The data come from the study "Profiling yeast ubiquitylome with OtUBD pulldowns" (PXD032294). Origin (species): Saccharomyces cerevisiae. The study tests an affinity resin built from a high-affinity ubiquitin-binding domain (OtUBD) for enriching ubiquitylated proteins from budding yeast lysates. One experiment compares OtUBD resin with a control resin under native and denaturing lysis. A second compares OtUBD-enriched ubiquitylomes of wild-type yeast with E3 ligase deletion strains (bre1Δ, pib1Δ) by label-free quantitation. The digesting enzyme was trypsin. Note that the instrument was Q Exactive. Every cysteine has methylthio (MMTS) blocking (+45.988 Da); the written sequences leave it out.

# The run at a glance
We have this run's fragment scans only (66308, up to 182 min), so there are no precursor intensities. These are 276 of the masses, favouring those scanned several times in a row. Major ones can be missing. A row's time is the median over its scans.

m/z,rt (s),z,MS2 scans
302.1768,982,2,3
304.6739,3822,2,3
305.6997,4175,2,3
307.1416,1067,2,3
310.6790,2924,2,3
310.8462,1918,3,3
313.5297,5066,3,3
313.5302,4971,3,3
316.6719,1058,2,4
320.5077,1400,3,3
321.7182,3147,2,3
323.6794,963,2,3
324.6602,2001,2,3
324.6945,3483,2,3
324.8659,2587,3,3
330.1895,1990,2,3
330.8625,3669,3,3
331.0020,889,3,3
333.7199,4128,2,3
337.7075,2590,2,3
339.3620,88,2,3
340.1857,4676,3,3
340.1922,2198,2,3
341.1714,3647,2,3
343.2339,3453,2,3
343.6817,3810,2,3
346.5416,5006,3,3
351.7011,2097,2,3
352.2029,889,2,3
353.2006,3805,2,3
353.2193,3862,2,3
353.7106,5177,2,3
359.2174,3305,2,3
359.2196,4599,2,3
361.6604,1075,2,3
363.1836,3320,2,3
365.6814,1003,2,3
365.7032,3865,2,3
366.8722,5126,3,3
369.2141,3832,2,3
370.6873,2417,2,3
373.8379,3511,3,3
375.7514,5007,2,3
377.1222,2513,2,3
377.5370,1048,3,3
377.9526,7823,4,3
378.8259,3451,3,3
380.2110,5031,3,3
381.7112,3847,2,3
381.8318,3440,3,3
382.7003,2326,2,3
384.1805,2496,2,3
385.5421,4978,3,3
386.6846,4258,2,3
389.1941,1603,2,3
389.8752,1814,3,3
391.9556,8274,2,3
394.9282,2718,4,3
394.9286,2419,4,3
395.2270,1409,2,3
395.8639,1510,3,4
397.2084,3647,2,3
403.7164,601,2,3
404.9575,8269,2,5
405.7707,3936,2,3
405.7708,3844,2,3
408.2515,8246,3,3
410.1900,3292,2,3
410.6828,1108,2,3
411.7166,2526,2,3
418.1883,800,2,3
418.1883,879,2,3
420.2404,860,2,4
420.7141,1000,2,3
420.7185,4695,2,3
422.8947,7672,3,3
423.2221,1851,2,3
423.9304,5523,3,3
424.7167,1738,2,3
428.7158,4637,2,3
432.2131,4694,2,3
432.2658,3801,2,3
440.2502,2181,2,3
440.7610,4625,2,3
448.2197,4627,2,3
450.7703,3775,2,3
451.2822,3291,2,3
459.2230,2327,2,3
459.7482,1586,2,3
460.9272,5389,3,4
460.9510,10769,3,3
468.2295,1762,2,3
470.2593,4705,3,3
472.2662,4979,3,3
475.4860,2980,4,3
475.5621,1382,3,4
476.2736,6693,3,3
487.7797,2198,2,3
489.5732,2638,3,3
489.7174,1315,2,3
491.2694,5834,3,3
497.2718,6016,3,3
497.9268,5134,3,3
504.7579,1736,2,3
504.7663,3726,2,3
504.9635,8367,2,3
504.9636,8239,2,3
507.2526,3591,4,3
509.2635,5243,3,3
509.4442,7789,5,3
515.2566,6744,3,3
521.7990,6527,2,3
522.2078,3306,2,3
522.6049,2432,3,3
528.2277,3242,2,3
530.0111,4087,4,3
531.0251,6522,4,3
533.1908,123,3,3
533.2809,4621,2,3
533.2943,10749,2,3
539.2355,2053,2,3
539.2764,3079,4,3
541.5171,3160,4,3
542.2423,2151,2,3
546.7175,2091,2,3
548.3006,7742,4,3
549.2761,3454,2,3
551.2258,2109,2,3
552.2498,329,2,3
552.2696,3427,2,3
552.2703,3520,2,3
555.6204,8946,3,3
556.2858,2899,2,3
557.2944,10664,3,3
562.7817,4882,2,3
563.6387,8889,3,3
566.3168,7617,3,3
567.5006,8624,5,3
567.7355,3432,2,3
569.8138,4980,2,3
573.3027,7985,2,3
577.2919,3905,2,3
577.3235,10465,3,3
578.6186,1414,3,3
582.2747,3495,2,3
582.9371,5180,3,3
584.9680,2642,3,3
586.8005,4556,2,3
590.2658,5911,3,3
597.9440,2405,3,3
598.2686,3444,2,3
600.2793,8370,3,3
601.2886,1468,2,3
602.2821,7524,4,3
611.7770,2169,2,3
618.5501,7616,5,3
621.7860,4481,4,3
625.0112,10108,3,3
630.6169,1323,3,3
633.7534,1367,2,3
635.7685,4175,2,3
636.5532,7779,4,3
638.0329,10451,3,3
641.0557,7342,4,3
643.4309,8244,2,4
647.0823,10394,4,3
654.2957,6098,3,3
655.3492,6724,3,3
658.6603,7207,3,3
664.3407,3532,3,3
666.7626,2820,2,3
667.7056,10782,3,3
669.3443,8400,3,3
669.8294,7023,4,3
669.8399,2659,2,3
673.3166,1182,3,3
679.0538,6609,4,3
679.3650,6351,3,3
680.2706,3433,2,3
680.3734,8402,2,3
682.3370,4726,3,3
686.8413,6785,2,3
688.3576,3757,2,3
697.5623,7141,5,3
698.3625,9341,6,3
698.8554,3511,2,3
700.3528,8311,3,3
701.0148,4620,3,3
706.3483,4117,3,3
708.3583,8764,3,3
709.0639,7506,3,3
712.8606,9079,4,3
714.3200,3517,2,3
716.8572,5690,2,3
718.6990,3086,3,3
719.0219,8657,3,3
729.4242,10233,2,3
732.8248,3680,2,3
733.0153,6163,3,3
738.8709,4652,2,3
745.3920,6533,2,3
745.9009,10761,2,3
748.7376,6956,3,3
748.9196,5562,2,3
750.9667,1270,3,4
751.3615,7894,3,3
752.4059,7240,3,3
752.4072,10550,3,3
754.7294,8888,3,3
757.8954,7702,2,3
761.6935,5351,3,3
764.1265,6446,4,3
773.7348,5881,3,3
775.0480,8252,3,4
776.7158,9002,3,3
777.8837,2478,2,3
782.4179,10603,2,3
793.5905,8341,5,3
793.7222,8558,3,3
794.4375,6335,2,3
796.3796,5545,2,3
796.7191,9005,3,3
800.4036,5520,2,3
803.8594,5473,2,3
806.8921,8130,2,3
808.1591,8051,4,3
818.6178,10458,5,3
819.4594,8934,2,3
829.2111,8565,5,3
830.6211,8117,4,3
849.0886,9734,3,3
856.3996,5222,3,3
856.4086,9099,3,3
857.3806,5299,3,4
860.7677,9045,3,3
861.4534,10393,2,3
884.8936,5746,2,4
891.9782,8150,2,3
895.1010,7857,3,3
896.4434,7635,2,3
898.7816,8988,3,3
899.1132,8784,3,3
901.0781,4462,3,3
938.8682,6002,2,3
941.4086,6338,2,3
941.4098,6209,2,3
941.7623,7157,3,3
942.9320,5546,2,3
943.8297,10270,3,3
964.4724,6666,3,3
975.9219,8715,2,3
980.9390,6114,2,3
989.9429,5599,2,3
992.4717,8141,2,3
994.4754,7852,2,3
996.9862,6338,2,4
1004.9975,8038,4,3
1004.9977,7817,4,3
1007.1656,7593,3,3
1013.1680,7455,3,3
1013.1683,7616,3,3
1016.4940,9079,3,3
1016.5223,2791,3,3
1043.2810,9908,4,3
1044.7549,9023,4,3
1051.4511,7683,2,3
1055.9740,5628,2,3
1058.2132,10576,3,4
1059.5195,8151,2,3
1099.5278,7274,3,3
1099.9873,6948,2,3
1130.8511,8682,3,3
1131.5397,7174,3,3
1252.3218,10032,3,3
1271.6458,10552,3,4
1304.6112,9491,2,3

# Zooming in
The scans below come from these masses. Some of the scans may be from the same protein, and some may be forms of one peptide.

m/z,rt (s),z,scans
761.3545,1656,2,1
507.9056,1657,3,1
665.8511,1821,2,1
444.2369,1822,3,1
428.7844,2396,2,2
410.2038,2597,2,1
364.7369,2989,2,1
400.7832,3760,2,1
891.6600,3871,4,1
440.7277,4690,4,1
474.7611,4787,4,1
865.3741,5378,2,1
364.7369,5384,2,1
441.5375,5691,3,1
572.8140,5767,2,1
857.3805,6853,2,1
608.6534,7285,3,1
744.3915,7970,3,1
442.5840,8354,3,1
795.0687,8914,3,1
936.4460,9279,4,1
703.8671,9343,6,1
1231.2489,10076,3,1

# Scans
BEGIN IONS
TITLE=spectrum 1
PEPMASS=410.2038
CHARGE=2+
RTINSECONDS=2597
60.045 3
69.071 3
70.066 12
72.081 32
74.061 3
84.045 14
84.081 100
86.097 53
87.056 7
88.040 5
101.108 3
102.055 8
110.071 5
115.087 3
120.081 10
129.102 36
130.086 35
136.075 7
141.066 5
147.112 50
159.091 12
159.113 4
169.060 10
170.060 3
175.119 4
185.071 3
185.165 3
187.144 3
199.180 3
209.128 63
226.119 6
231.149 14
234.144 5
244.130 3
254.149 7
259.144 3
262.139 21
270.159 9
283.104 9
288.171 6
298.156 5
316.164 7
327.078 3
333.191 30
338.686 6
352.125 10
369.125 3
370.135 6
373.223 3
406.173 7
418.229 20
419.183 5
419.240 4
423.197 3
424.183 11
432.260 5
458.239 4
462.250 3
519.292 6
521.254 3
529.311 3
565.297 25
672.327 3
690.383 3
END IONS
Labelled peaks: 147.112 is y1 +K, 333.191 is y2 +W, 432.260 is y3 +V, 519.292 is y4 +S, 129.102 is y1-18, 130.086 is y1-17, 316.164 is y2-17, 169.060 is b2-18, 283.104 is b3-18, 370.135 is b4-18, 102.055 is a1, 60.045 is imm(S), 72.081 is imm(V), 84.045 is imm(E-18), 84.081 is imm(K-17), 87.056 is imm(N), 101.108 is imm(K), 159.091 is imm(W)
Candidate: EGNSVWK (confidence 0.95)
Protein: Lon protease homolog, mitochondrial (PIM1, P36775)

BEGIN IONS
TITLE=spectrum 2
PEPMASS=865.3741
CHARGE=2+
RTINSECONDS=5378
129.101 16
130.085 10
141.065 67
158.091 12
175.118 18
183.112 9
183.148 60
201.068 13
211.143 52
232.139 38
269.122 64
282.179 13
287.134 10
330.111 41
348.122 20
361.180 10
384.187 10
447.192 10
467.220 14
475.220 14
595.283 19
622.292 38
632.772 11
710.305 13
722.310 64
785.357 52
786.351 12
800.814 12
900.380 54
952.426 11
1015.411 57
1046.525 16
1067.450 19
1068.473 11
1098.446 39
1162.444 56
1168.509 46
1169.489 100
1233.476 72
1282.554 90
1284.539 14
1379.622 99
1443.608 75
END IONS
Labelled peaks: 175.118 is y1 +R, 232.139 is y2 +G, 361.180 is y3 +E, 475.220 is y4 +N, 622.292 is y5 +F, 785.357 is y6 +Y, 900.380 is y7 +D, 1015.411 is y8 +D, 1162.444 is y9 +M(ox), 1233.476 is y10 +A, 1443.608 is y12 +PL, 722.310 is y12^2+, 786.351 is y13^2+ +Q, 287.134 is b3 +GTQ, 384.187 is b4 +P, 158.091 is y1-17, 1098.446 is y9-64, 1379.622 is y12-64, 141.065 is b2-18, 269.122 is b3-18, 183.148 is internal PL-28, 211.143 is internal PL, 282.179 is internal PLA, 447.192 is internal LAM(ox)D
Candidate: GTQPLAM(ox)DDYFNEGR (confidence 0.99)
Protein: GRASP65 homolog protein 1 (GRH1, Q04410)

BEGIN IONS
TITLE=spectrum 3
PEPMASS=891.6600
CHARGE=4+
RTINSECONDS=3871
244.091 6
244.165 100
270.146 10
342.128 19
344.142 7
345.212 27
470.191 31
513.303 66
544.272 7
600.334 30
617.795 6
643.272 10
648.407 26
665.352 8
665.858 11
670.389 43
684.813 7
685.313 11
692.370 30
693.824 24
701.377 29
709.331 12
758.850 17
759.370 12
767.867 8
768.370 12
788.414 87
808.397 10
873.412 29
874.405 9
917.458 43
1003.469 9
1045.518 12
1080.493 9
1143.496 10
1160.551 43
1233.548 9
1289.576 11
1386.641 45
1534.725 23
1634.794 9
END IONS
Labelled peaks: 244.165 is y2 +PK, 345.212 is y3 +T, 513.303 is y5 +PA, 600.334 is y6 +S, 701.377 is y7 +T, 788.414 is y8 +S, 917.458 is y9 +E, 1045.518 is y10 +Q, 1160.551 is y11 +D, 1289.576 is y12 +E, 1386.641 is y13 +P, 693.824 is y13^2+, 544.272 is b5, 1003.469 is b9, 1233.548 is b11 +TE, 1534.725 is b14 +TTV, 767.867 is b14^2+, 684.813 is y13-18^2+, 685.313 is y13-17^2+, 709.331 is b13-18^2+, 808.397 is b15-18^2+, 873.412 is b16-17^2+, 1080.493 is b20-17^2+, 244.091 is internal DQ, 270.146 is internal PAT, 342.128 is internal PED, 344.142 is internal VED, 470.191 is internal PEDQ, 768.370 is b14^2+ 13C
Candidate: SKEQAKDTDTETTVVEDANNPEDQESTSPATPK via the M+1 peak (confidence 0.85)
Protein: Lon protease homolog, mitochondrial (PIM1, P36775)

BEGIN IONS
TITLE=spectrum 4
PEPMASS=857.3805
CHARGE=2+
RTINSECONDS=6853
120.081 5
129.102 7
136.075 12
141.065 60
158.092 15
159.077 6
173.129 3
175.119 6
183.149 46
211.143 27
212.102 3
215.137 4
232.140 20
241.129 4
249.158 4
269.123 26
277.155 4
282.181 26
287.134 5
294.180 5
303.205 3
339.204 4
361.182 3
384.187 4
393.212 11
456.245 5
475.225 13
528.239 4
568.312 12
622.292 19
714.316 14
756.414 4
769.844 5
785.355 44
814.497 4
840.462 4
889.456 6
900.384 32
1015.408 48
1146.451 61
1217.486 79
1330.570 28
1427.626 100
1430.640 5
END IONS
Against scan 2, the neutral mass is about 15.99 Da lighter. Shared peaks include scan 2's y1, y2, y3, y4, y5, y6, y7 and y8. Shifted by that mass, divided by the ion's charge: scan 2's y9 to 1146.451, y10 to 1217.486, y12 to 1427.626, y12^2+ to 714.316.
Labelled peaks: 175.119 is y1 +R, 232.140 is y2 +G, 361.182 is y3 +E, 475.225 is y4 +N, 622.292 is y5 +F, 785.355 is y6 +Y, 900.384 is y7 +D, 1015.408 is y8 +D, 1146.451 is y9 +M, 1217.486 is y10 +A, 1330.570 is y11 +L, 1427.626 is y12 +P, 714.316 is y12^2+, 159.077 is b2 +GT, 287.134 is b3 +Q, 384.187 is b4 +P, 568.312 is b6 +LA, 158.092 is y1-17, 141.065 is b2-18, 269.123 is b3-18, 183.149 is internal PL-28, 211.143 is internal PL, 282.181 is internal PLA, 339.204 is internal QPL, 120.081 is imm(F), 136.075 is imm(Y)
Candidate: GTQPLAMDDYFNEGR (confidence 0.99)
Protein: GRASP65 homolog protein 1 (GRH1, Q04410)

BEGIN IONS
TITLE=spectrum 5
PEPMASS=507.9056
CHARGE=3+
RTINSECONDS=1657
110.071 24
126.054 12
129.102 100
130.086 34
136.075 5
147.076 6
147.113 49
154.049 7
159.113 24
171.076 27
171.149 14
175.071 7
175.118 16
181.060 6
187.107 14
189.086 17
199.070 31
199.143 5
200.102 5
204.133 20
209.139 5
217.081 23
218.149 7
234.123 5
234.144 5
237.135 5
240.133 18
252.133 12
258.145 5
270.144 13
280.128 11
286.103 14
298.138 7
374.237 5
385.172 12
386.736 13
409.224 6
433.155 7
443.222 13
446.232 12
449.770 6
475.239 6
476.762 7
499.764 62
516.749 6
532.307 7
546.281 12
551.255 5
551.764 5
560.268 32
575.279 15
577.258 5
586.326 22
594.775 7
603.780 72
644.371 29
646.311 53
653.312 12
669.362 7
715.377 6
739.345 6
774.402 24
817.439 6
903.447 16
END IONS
Labelled peaks: 147.113 is y1 +K, 218.149 is y2 +A, 446.232 is y4 +NN, 575.279 is y5 +E, 646.311 is y6 +A, 774.402 is y7 +K, 903.447 is y8 +E, 516.749 is y9^2+ +E, 560.268 is y10^2+ +S, 603.780 is y11^2+ +S, 653.312 is y12^2+ +V, 217.081 is b2 +ES, 129.102 is y1-18, 130.086 is y1-17, 443.222 is y8-18^2+, 551.255 is y10-18^2+, 594.775 is y11-18^2+, 199.070 is b2-18, 298.138 is b3-18, 385.172 is b4-18, 189.086 is a2, 147.076 is internal SS-28, 159.113 is internal SV-28, 175.071 is internal SS, 187.107 is internal SV, 240.133 is internal EK-18, 258.145 is internal EK, 433.155 is internal SSEE
Candidate: ESVSSEEKAENNAK (confidence 0.99)
Protein: Lon protease homolog, mitochondrial (PIM1, P36775)

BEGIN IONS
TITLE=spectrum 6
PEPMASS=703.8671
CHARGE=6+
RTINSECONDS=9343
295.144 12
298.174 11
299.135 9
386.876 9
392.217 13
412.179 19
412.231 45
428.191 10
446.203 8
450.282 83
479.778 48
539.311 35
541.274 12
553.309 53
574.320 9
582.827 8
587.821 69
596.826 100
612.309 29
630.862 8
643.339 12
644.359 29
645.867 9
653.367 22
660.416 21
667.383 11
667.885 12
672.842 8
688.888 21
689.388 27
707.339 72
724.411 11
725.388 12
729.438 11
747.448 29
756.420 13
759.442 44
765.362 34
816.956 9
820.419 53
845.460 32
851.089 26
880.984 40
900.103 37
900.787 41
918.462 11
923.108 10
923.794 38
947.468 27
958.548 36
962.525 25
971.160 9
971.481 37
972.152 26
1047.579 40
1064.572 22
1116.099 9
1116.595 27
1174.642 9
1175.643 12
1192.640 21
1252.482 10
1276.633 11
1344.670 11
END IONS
Labelled peaks: no ion series assigned
Candidate: unknown

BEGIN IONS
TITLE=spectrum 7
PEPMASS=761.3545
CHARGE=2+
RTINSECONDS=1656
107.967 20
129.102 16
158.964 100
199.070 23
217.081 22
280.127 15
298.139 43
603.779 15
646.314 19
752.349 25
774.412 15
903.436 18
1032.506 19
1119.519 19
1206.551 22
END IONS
The same neutral mass as scan 5, in a different charge state and at about the same time. Shared peaks include scan 5's b2, y6, y7, y8 and y11^2+.
Labelled peaks: 646.314 is y6, 774.412 is y7 +K, 903.436 is y8 +E, 1032.506 is y9 +E, 1119.519 is y10 +S, 1206.551 is y11 +S, 603.779 is y11^2+, 217.081 is b2 +ES, 129.102 is y1-18, 199.070 is b2-18, 298.139 is b3-18, 752.349 is precursor-18^2+
Candidate: ESVSSEEKAENNAK (confidence 0.99)
Protein: Lon protease homolog, mitochondrial (PIM1, P36775)

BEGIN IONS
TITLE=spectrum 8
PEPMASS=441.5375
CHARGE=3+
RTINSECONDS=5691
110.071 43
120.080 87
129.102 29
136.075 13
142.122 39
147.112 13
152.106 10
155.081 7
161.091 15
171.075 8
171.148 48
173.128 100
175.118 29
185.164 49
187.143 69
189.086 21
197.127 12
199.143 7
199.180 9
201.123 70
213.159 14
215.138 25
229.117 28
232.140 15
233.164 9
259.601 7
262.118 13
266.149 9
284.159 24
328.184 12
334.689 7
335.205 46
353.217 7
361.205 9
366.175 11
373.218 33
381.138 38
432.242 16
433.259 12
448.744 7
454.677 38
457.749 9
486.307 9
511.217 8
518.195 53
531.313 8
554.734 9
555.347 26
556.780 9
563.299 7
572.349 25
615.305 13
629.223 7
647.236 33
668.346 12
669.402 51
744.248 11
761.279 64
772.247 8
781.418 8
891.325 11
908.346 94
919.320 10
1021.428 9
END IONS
Labelled peaks: 175.118 is y1 +R, 232.140 is y2 +G, 381.138 is y3 +C, 518.195 is y4 +H, 259.601 is y4^2+, 647.236 is y5 +E, 761.279 is y6 +N, 908.346 is y7 +F, 454.677 is y7^2+, 1021.428 is y8 +I, 511.217 is y8^2+, 554.734 is y9^2+ +S, 215.138 is b2 +IT, 629.223 is y5-18, 744.248 is y6-17, 891.325 is y7-17, 197.127 is b2-18, 284.159 is b3-18, 187.143 is a2, 161.091 is internal TS-28, 171.075 is internal TS-18, 173.128 is internal SI-28, 189.086 is internal TS, 201.123 is internal SI, 262.118 is internal FN, 110.071 is imm(H), 120.080 is imm(F)
Candidate: ITSIFNEHCGR (confidence 0.99)
Protein: GRASP65 homolog protein 1 (GRH1, Q04410)

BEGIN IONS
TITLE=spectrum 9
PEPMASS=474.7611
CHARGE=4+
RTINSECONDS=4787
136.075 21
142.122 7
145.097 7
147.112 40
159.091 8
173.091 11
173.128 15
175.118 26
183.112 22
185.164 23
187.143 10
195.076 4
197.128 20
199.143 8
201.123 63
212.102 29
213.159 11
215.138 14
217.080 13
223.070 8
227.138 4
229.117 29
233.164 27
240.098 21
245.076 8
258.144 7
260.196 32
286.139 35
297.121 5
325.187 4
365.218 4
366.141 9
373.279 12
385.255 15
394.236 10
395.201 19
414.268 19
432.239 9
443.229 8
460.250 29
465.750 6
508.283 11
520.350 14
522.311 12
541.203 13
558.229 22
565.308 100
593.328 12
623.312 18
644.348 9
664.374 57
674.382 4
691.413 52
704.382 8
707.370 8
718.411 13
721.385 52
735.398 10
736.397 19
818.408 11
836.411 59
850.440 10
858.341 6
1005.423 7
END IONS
Labelled peaks: 147.112 is y1 +K, 260.196 is y2 +L, 414.268 is y4 +PG, 704.382 is y12^2+, 233.164 is a2
Candidate: FIDLENKDHEIKPGLK (confidence 0.90)
Protein: DNA-dependent ATPase MGS1 (MGS1, P40151)

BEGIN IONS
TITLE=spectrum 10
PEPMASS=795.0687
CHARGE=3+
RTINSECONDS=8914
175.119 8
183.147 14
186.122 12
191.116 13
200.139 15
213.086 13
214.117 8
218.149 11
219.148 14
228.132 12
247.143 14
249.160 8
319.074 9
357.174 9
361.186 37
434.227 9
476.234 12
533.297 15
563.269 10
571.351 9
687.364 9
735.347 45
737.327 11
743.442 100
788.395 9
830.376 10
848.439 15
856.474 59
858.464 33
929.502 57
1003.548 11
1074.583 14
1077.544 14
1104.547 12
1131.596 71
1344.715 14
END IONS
Labelled peaks: 218.149 is y2 +AK, 434.227 is y4 +TD, 563.269 is y5 +E, 735.347 is y7 +TA, 848.439 is y8 +I, 1104.547 is y10 +QQ, 200.139 is y2-18
Candidate: KPILNNFSM(ox)AFQQITAETDAK (confidence 0.90)
Protein: Cell division control protein 45 (CDC45, Q08032)

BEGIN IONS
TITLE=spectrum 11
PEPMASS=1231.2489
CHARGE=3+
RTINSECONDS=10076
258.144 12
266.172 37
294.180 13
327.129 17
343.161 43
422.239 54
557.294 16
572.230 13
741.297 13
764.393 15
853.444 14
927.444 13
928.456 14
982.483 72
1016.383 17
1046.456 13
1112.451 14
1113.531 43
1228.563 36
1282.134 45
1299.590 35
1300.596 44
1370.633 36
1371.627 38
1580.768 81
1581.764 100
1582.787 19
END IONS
Labelled peaks: 422.239 is y3 +FQK, 764.393 is y6 +NDI, 927.444 is y7 +Y, 1113.531 is y8 +W, 1228.563 is y9 +D, 1299.590 is y10 +A, 1370.633 is y11 +A, 1580.768 is y13 +PL, 343.161 is b3 +DNL, 572.230 is b5 +ND, 1016.383 is b8 +WEE, 258.144 is y2-17, 1112.451 is b9-17, 327.129 is internal PDN, 1300.596 is y10 13C, 1371.627 is y11 13C, 1581.764 is y13 13C
Candidate: DNLNDWEELPDNVKEGLEPLAADWYNDIFQK via the M+1 peak (confidence 0.70) or DNLNDWEELPDN(deam)VKEGLEPLAADWYNDIFQK (confidence 0.20)
Protein: Lon protease homolog, mitochondrial (PIM1, P36775)

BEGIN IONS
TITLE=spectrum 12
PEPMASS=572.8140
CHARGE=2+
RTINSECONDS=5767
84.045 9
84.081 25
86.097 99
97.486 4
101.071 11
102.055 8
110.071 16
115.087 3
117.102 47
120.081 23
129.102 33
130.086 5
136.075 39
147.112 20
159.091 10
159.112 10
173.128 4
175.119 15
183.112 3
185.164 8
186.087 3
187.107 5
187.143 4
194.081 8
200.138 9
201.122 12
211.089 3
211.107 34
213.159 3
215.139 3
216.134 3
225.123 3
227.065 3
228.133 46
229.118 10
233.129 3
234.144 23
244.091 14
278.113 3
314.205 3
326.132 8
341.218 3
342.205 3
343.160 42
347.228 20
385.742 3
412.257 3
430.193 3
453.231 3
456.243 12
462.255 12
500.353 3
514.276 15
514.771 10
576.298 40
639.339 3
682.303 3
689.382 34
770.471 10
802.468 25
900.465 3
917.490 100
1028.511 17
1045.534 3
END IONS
Labelled peaks: 147.112 is y1 +K, 234.144 is y2 +S, 347.228 is y3 +L, 462.255 is y4 +D, 576.298 is y5 +N, 689.382 is y6 +I, 802.468 is y7 +L, 917.490 is y8 +D, 228.133 is b2 +VQ, 343.160 is b3 +D, 456.243 is b4 +L, 129.102 is y1-18, 130.086 is y1-17, 216.134 is y2-18, 900.465 is y8-17, 514.276 is y9-18^2+, 514.771 is y9-17^2+, 211.107 is b2-17, 326.132 is b3-17, 200.138 is a2, 173.128 is internal LS-28, 183.112 is internal LS-18, 201.122 is internal LS, 229.118 is internal DL, 244.091 is internal QD, 341.218 is internal LIN, 430.193 is internal NDLS, 84.045 is imm(Q-17), 84.081 is imm(K-17), 86.097 is imm(L/I), 101.071 is imm(Q)
Candidate: VQDLINDLSK (confidence 0.99)
Protein: Protein SNQ2 (SNQ2, P32568)

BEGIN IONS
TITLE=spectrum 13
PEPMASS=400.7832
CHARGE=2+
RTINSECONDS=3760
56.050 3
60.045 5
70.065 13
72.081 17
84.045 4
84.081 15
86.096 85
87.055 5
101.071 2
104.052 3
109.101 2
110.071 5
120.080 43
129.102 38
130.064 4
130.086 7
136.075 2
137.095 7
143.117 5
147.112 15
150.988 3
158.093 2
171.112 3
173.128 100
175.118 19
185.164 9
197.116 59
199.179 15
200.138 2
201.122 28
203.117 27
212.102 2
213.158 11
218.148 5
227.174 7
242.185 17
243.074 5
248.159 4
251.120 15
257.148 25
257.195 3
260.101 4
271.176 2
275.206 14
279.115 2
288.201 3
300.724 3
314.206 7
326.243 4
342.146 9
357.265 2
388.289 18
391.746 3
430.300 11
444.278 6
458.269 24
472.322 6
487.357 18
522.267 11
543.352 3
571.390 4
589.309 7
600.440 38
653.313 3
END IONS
Labelled peaks: 147.112 is y1 +K, 275.206 is y2 +K, 388.289 is y3 +L, 487.357 is y4 +V, 600.440 is y5 +L, 300.724 is y5^2+, 357.265 is y6^2+ +L, 201.122 is b2 +SL, 314.206 is b3 +L, 129.102 is y1-18, 130.086 is y1-17, 257.195 is y2-18, 60.045 is a1, 173.128 is a2, 185.164 is internal LV-28, 199.179 is internal LL-28, 213.158 is internal LV, 227.174 is internal LL, 242.185 is internal LK, 326.243 is internal LLV, 72.081 is imm(V), 84.081 is imm(K-17), 86.096 is imm(L/I)
Candidate: SLLVLKK (confidence 0.99)
Protein: Lon protease homolog, mitochondrial (PIM1, P36775)

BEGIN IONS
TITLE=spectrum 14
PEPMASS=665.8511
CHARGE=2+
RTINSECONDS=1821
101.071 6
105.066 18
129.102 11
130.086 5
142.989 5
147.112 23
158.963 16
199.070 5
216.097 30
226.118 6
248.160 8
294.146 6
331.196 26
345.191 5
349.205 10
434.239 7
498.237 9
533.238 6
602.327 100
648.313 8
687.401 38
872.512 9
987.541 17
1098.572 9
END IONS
Labelled peaks: 147.112 is y1 +K, 248.160 is y2 +T, 349.205 is y3 +T, 687.401 is y6 +PQI, 872.512 is y8 +GK, 987.541 is y9 +D, 216.097 is b2 +SQ, 129.102 is y1-18, 130.086 is y1-17, 331.196 is y3-18, 1098.572 is y10-17, 199.070 is b2-17, 226.118 is internal PQ, 101.071 is imm(Q)
Candidate: SQQDGKPQITTK (confidence 0.99)
Protein: Bud site selection protein RAX1 (RAX1, Q08760)

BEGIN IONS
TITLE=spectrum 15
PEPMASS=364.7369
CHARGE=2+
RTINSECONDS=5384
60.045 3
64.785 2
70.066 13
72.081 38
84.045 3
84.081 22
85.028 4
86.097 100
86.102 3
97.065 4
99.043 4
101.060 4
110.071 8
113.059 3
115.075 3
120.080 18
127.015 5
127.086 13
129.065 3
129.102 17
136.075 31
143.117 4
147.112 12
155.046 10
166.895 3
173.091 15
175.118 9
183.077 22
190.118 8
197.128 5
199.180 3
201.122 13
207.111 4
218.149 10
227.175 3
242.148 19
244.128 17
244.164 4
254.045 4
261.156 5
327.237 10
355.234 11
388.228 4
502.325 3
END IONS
Labelled peaks: 147.112 is y1 +K, 261.156 is y2 +N, 244.164 is y4^2+ +LL, 242.148 is b3 +GIA, 355.234 is b4 +L, 129.102 is y1-18, 244.128 is y2-17, 143.117 is a2, 327.237 is a4, 84.081 is imm(K-17), 86.097 is imm(L/I)
Candidate: GIALLNK (confidence 0.80)
Protein: DNA-dependent ATPase MGS1 (MGS1, P40151), if the peptide is right

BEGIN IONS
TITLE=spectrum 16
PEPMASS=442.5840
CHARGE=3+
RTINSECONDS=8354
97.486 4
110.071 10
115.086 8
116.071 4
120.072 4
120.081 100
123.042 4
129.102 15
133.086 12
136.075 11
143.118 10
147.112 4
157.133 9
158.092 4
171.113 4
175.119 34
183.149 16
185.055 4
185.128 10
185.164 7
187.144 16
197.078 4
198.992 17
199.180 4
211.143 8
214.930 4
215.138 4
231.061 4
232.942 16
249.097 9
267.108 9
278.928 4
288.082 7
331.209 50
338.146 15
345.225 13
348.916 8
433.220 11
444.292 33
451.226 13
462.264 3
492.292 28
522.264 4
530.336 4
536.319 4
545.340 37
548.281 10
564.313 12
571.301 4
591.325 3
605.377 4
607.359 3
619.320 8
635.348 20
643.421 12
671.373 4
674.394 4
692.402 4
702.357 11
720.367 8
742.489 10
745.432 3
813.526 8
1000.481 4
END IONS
Labelled peaks: 175.119 is y1 +R, 345.225 is y3 +GL, 492.292 is y4 +F, 605.377 is y5 +I, 548.281 is b4, 619.320 is b5 +A, 720.367 is b6 +T, 158.092 is y1-17, 702.357 is b6-18, 591.325 is a5, 120.081 is imm(F), 136.075 is imm(Y)
Candidate: RDLYATIFGLR via the M+1 peak (confidence 0.99)
Protein: Protein SNQ2 (SNQ2, P32568)

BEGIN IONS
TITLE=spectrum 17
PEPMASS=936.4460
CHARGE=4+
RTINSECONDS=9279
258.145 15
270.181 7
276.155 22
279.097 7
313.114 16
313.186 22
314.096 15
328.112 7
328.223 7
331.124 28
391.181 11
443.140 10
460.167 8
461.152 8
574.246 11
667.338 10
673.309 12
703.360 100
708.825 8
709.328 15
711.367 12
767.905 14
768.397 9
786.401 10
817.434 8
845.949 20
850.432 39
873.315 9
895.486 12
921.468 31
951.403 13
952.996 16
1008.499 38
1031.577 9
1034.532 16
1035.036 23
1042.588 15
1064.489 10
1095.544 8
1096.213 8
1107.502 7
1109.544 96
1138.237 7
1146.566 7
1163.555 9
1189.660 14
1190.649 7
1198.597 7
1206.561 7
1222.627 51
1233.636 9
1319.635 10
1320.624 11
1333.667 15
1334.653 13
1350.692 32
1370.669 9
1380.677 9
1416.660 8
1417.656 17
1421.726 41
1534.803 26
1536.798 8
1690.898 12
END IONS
Labelled peaks: 276.155 is y2 +EK, 391.181 is y3 +D, 703.360 is y6 +PSK, 850.432 is y7 +F, 921.468 is y8 +A, 1008.499 is y9 +S, 1109.544 is y10 +T, 1222.627 is y11 +I, 1350.692 is y12 +Q, 1421.726 is y13 +A, 711.367 is y13^2+, 1534.803 is y14 +L, 767.905 is y14^2+, 817.434 is y15^2+ +V, 1690.898 is y16 +G, 845.949 is y16^2+, 895.486 is y17^2+ +V, 952.996 is y18^2+ +D, 1034.532 is y19^2+ +Y, 1198.597 is y22^2+ +NDV, 1370.669 is y25^2+ +TDK, 1138.237 is y31^3+, 331.124 is b3 +NSE, 460.167 is b4 +E, 258.145 is y2-18, 1333.667 is y12-17, 667.338 is y12-17^2+, 313.114 is b3-18, 314.096 is b3-17, 443.140 is b4-17, 873.315 is b8-17, 270.181 is internal GVL, 279.097 is internal YD, 313.186 is internal LAQ, 461.152 is internal SEED, 1035.036 is y19^2+ 13C
Candidate: NSEEDTDVITDKNDVYDVGVLAQITSAFPSKDEK (confidence 0.90)
Protein: Lon protease homolog, mitochondrial (PIM1, P36775)

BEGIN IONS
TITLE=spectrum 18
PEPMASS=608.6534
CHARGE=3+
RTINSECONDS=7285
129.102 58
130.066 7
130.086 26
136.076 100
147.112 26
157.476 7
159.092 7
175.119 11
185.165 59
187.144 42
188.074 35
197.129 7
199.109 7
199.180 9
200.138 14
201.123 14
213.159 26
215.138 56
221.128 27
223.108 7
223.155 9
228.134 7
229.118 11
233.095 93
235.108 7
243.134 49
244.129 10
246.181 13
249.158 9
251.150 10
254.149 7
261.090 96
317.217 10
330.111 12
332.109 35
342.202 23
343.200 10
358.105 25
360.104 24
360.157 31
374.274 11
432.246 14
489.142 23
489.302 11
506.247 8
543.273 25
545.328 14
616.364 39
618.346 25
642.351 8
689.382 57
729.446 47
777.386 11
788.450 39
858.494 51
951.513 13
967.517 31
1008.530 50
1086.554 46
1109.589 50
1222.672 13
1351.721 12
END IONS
Labelled peaks: 147.112 is y1 +K, 246.181 is y2 +V, 374.274 is y3 +K, 489.302 is y4 +D, 618.346 is y5 +E, 689.382 is y6 +A, 788.450 is y7 +V, 951.513 is y8 +Y, 1008.530 is y9 +G, 1109.589 is y10 +T, 1222.672 is y11 +L, 1351.721 is y12 +E, 261.090 is b2 +ME, 360.157 is b3 +V, 129.102 is y1-18, 130.086 is y1-17, 233.095 is a2, 185.165 is internal VI-28, 187.144 is internal LT-28, 197.129 is internal LT-18, 201.123 is internal EV-28, 213.159 is internal VI, 215.138 is internal LT, 229.118 is internal EV, 243.134 is internal IE, 244.129 is internal DK, 342.202 is internal EVI, 136.076 is imm(Y)
Candidate: MEVIELTGYVAEDKVK (confidence 0.99)
Protein: Lon protease homolog, mitochondrial (PIM1, P36775)

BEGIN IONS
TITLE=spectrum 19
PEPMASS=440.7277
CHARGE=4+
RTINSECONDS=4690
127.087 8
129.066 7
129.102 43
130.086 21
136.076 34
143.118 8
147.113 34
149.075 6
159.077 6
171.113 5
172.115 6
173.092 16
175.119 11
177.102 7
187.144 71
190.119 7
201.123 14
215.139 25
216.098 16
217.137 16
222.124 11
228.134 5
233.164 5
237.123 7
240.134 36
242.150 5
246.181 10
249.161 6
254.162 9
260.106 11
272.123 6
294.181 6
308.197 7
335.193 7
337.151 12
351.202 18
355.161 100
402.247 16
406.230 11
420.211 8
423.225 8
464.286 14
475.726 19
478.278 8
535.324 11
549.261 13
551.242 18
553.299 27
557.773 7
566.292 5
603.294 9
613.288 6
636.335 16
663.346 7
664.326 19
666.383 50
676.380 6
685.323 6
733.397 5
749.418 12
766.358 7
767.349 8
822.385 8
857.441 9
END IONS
Labelled peaks: 147.113 is y1 +K, 294.181 is y2 +F, 351.202 is y3 +G, 464.286 is y4 +L, 535.324 is y5 +A, 254.162 is b2 +RP, 685.323 is b7, 822.385 is b8 +H, 475.726 is b9^2+ +Q, 549.261 is b10^2+ +F, 613.288 is b11^2+ +Q, 129.102 is y1-18, 130.086 is y1-17
Candidate: RPSSGEAHQFQALGFK (confidence 0.99)
Protein: GRASP65 homolog protein 1 (GRH1, Q04410)
Probable second peptide in the scan: TLIFASTK [z=2] - 215.139 is b2, 335.193 is y3, 406.230 is y4, 553.299 is y5, 666.383 is y6

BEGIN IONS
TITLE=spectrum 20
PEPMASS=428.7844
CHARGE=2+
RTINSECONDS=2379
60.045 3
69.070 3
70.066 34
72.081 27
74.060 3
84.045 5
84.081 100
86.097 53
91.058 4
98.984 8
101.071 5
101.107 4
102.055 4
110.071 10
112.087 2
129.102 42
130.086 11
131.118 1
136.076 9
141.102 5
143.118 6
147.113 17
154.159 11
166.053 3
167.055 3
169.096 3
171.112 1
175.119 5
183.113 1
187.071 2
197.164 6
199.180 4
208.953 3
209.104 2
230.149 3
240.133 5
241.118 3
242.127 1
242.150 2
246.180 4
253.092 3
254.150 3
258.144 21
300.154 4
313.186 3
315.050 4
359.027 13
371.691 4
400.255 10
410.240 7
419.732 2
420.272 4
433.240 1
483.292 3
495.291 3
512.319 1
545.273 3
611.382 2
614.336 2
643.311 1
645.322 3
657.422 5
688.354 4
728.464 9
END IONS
Labelled peaks: 147.113 is y1 +K, 246.180 is y2 +V, 657.422 is y6, 728.464 is y7 +A, 512.319 is b5, 611.382 is b6 +V, 129.102 is y1-18, 130.086 is y1-17, 183.113 is b2-17, 254.150 is b3-17, 495.291 is b5-17, 101.107 is a1, 420.272 is precursor-17^2+, 313.186 is internal ALQ, 72.081 is imm(V), 84.045 is imm(Q-17), 84.081 is imm(K-17), 86.097 is imm(L/I), 101.071 is imm(Q)
Candidate: KAALQVVK (confidence 0.99)
Protein: Lon protease homolog, mitochondrial (PIM1, P36775)

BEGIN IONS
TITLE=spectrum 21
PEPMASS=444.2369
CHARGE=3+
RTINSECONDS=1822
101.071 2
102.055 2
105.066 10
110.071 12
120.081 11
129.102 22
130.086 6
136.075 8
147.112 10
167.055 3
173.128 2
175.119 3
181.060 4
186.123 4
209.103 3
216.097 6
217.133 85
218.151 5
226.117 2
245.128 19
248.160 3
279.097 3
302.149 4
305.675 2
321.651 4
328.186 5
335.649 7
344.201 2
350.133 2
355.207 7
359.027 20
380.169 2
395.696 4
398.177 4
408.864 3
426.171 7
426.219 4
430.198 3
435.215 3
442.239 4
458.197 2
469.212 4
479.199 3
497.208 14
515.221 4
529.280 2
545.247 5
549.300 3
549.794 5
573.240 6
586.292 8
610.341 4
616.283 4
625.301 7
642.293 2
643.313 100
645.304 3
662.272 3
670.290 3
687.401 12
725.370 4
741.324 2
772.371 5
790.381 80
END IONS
The same neutral mass as scan 14, at another charge and at about the same time. The peaks in common include that scan's b2, y1, y2 and y6.
Labelled peaks: 147.112 is y1 +K, 248.160 is y2 +T, 687.401 is y6, 344.201 is y6^2+, 216.097 is b2 +SQ, 129.102 is y1-18, 130.086 is y1-17, 549.300 is y10-18^2+, 549.794 is y10-17^2+, 101.071 is imm(Q)
Candidate: SQQDGKPQITTK (confidence 0.90)
Protein: Bud site selection protein RAX1 (RAX1, Q08760)
Probable second peptide in the scan: YDALHNR [z=2] - 175.119 is y1, 279.097 is b2, 350.133 is b3, 426.219 is y3, 610.341 is y5, 725.370 is y6

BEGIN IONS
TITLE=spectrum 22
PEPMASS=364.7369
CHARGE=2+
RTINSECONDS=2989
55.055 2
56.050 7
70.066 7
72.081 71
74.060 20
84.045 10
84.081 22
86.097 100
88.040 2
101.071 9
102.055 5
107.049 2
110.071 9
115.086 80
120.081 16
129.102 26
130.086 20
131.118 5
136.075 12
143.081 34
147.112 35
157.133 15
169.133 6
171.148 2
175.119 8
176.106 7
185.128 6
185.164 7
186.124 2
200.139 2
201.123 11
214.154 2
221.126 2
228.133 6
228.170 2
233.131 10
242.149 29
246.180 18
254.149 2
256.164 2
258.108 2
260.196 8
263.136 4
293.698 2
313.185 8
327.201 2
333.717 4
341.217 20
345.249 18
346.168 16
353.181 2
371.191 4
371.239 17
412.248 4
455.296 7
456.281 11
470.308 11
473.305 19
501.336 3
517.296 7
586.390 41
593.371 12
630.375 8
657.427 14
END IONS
Relative to scan 20, the neutral mass is about 128.10 Da lighter. Recurring here: that scan's y1, y2 and y6.
Labelled peaks: 147.112 is y1 +K, 246.180 is y2 +V, 345.249 is y3 +V, 473.305 is y4 +Q, 586.390 is y5 +L, 293.698 is y5^2+, 657.427 is y6 +A, 143.081 is b2 +AA, 256.164 is b3 +L, 129.102 is y1-18, 130.086 is y1-17, 455.296 is y4-18, 456.281 is y4-17, 115.086 is a2, 228.170 is a3, 157.133 is internal AL-28, 185.128 is internal AL, 200.139 is internal QV-28, 214.154 is internal LQ-28, 228.133 is internal QV, 242.149 is internal LQ, 313.185 is internal ALQ, 327.201 is internal QVV, 341.217 is internal LQV, 72.081 is imm(V), 84.045 is imm(Q-17), 84.081 is imm(K-17), 86.097 is imm(L/I), 101.071 is imm(Q)
Candidate: AALQVVK (confidence 0.99)
Protein: Lon protease homolog, mitochondrial (PIM1, P36775)

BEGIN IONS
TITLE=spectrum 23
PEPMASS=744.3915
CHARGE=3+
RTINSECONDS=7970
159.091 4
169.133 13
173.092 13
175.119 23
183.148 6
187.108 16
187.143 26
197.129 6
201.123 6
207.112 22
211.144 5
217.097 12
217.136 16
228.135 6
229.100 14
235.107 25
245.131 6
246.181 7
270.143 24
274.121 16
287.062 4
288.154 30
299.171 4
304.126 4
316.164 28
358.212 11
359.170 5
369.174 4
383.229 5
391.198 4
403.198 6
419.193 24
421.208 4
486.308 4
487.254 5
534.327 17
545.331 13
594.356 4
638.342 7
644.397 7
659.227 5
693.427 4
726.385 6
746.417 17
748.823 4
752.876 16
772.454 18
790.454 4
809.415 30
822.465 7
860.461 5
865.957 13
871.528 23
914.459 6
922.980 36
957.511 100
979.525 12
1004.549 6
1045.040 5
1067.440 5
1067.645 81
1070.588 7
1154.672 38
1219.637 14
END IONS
Labelled peaks: 175.119 is y1 +R, 638.342 is y10^2+, 752.876 is y12^2+ +ND, 809.415 is y13^2+ +I, 865.957 is y14^2+ +L, 922.980 is y15^2+ +N, 979.525 is y16^2+ +L, 1045.040 is y17^2+ +M, 274.121 is b3 +AAM, 914.459 is y15-17^2+
Candidate: AAMLNLINDNNTRPYILER (confidence 0.99)
Protein: Condensin complex subunit 3 (YCG1, Q06680)

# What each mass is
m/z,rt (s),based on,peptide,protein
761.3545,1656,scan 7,ESVSSEEKAENNAK,PIM1
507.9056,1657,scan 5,ESVSSEEKAENNAK,PIM1
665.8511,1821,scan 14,SQQDGKPQITTK,RAX1
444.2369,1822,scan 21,SQQDGKPQITTK,RAX1
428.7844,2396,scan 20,KAALQVVK,PIM1
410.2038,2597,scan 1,EGNSVWK,PIM1
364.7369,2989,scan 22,AALQVVK,PIM1
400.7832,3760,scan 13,SLLVLKK,PIM1
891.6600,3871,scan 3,SKEQAKDTDTETTVVEDANNPEDQESTSPATPK via the M+1 peak,PIM1
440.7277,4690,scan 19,RPSSGEAHQFQALGFK,GRH1
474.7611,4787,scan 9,FIDLENKDHEIKPGLK,MGS1
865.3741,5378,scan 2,GTQPLAM(ox)DDYFNEGR,GRH1
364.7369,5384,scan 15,GIALLNK (uncertain),"MGS1, if the peptide is right"
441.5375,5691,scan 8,ITSIFNEHCGR,GRH1
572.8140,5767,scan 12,VQDLINDLSK,SNQ2
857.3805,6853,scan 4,GTQPLAMDDYFNEGR,GRH1
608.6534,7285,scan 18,MEVIELTGYVAEDKVK,PIM1
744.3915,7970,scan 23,AAMLNLINDNNTRPYILER,YCG1
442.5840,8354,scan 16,RDLYATIFGLR via the M+1 peak,SNQ2
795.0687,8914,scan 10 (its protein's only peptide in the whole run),KPILNNFSM(ox)AFQQITAETDAK,CDC45 (rests on one peptide)
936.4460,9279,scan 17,NSEEDTDVITDKNDVYDVGVLAQITSAFPSKDEK,PIM1
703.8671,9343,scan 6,unknown,-
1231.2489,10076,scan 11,DNLNDWEELPDNVKEGLEPLAADWYNDIFQK via the M+1 peak (uncertain),PIM1

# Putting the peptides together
- Scans 1, 3, 5, 7, 11, 13, 17, 18, 20 and 22: 9 peptides of Lon protease homolog, mitochondrial (PIM1, P36775). These scans cover residues 229-262, 293-325, 472-478, 763-778, 832-839, 857-870, 1075-1105 and 1114-1120 of its 1133 residues.
- Scans 2, 4, 8 and 19: 3 peptides of GRASP65 homolog protein 1 (GRH1, Q04410). These scans cover residues 112-122, 162-177 and 332-346 of its 372 residues.
- Scans 12 and 16: 2 peptides of Protein SNQ2 (SNQ2, P32568). These scans cover residues 284-294 and 1141-1150 of its 1501 residues.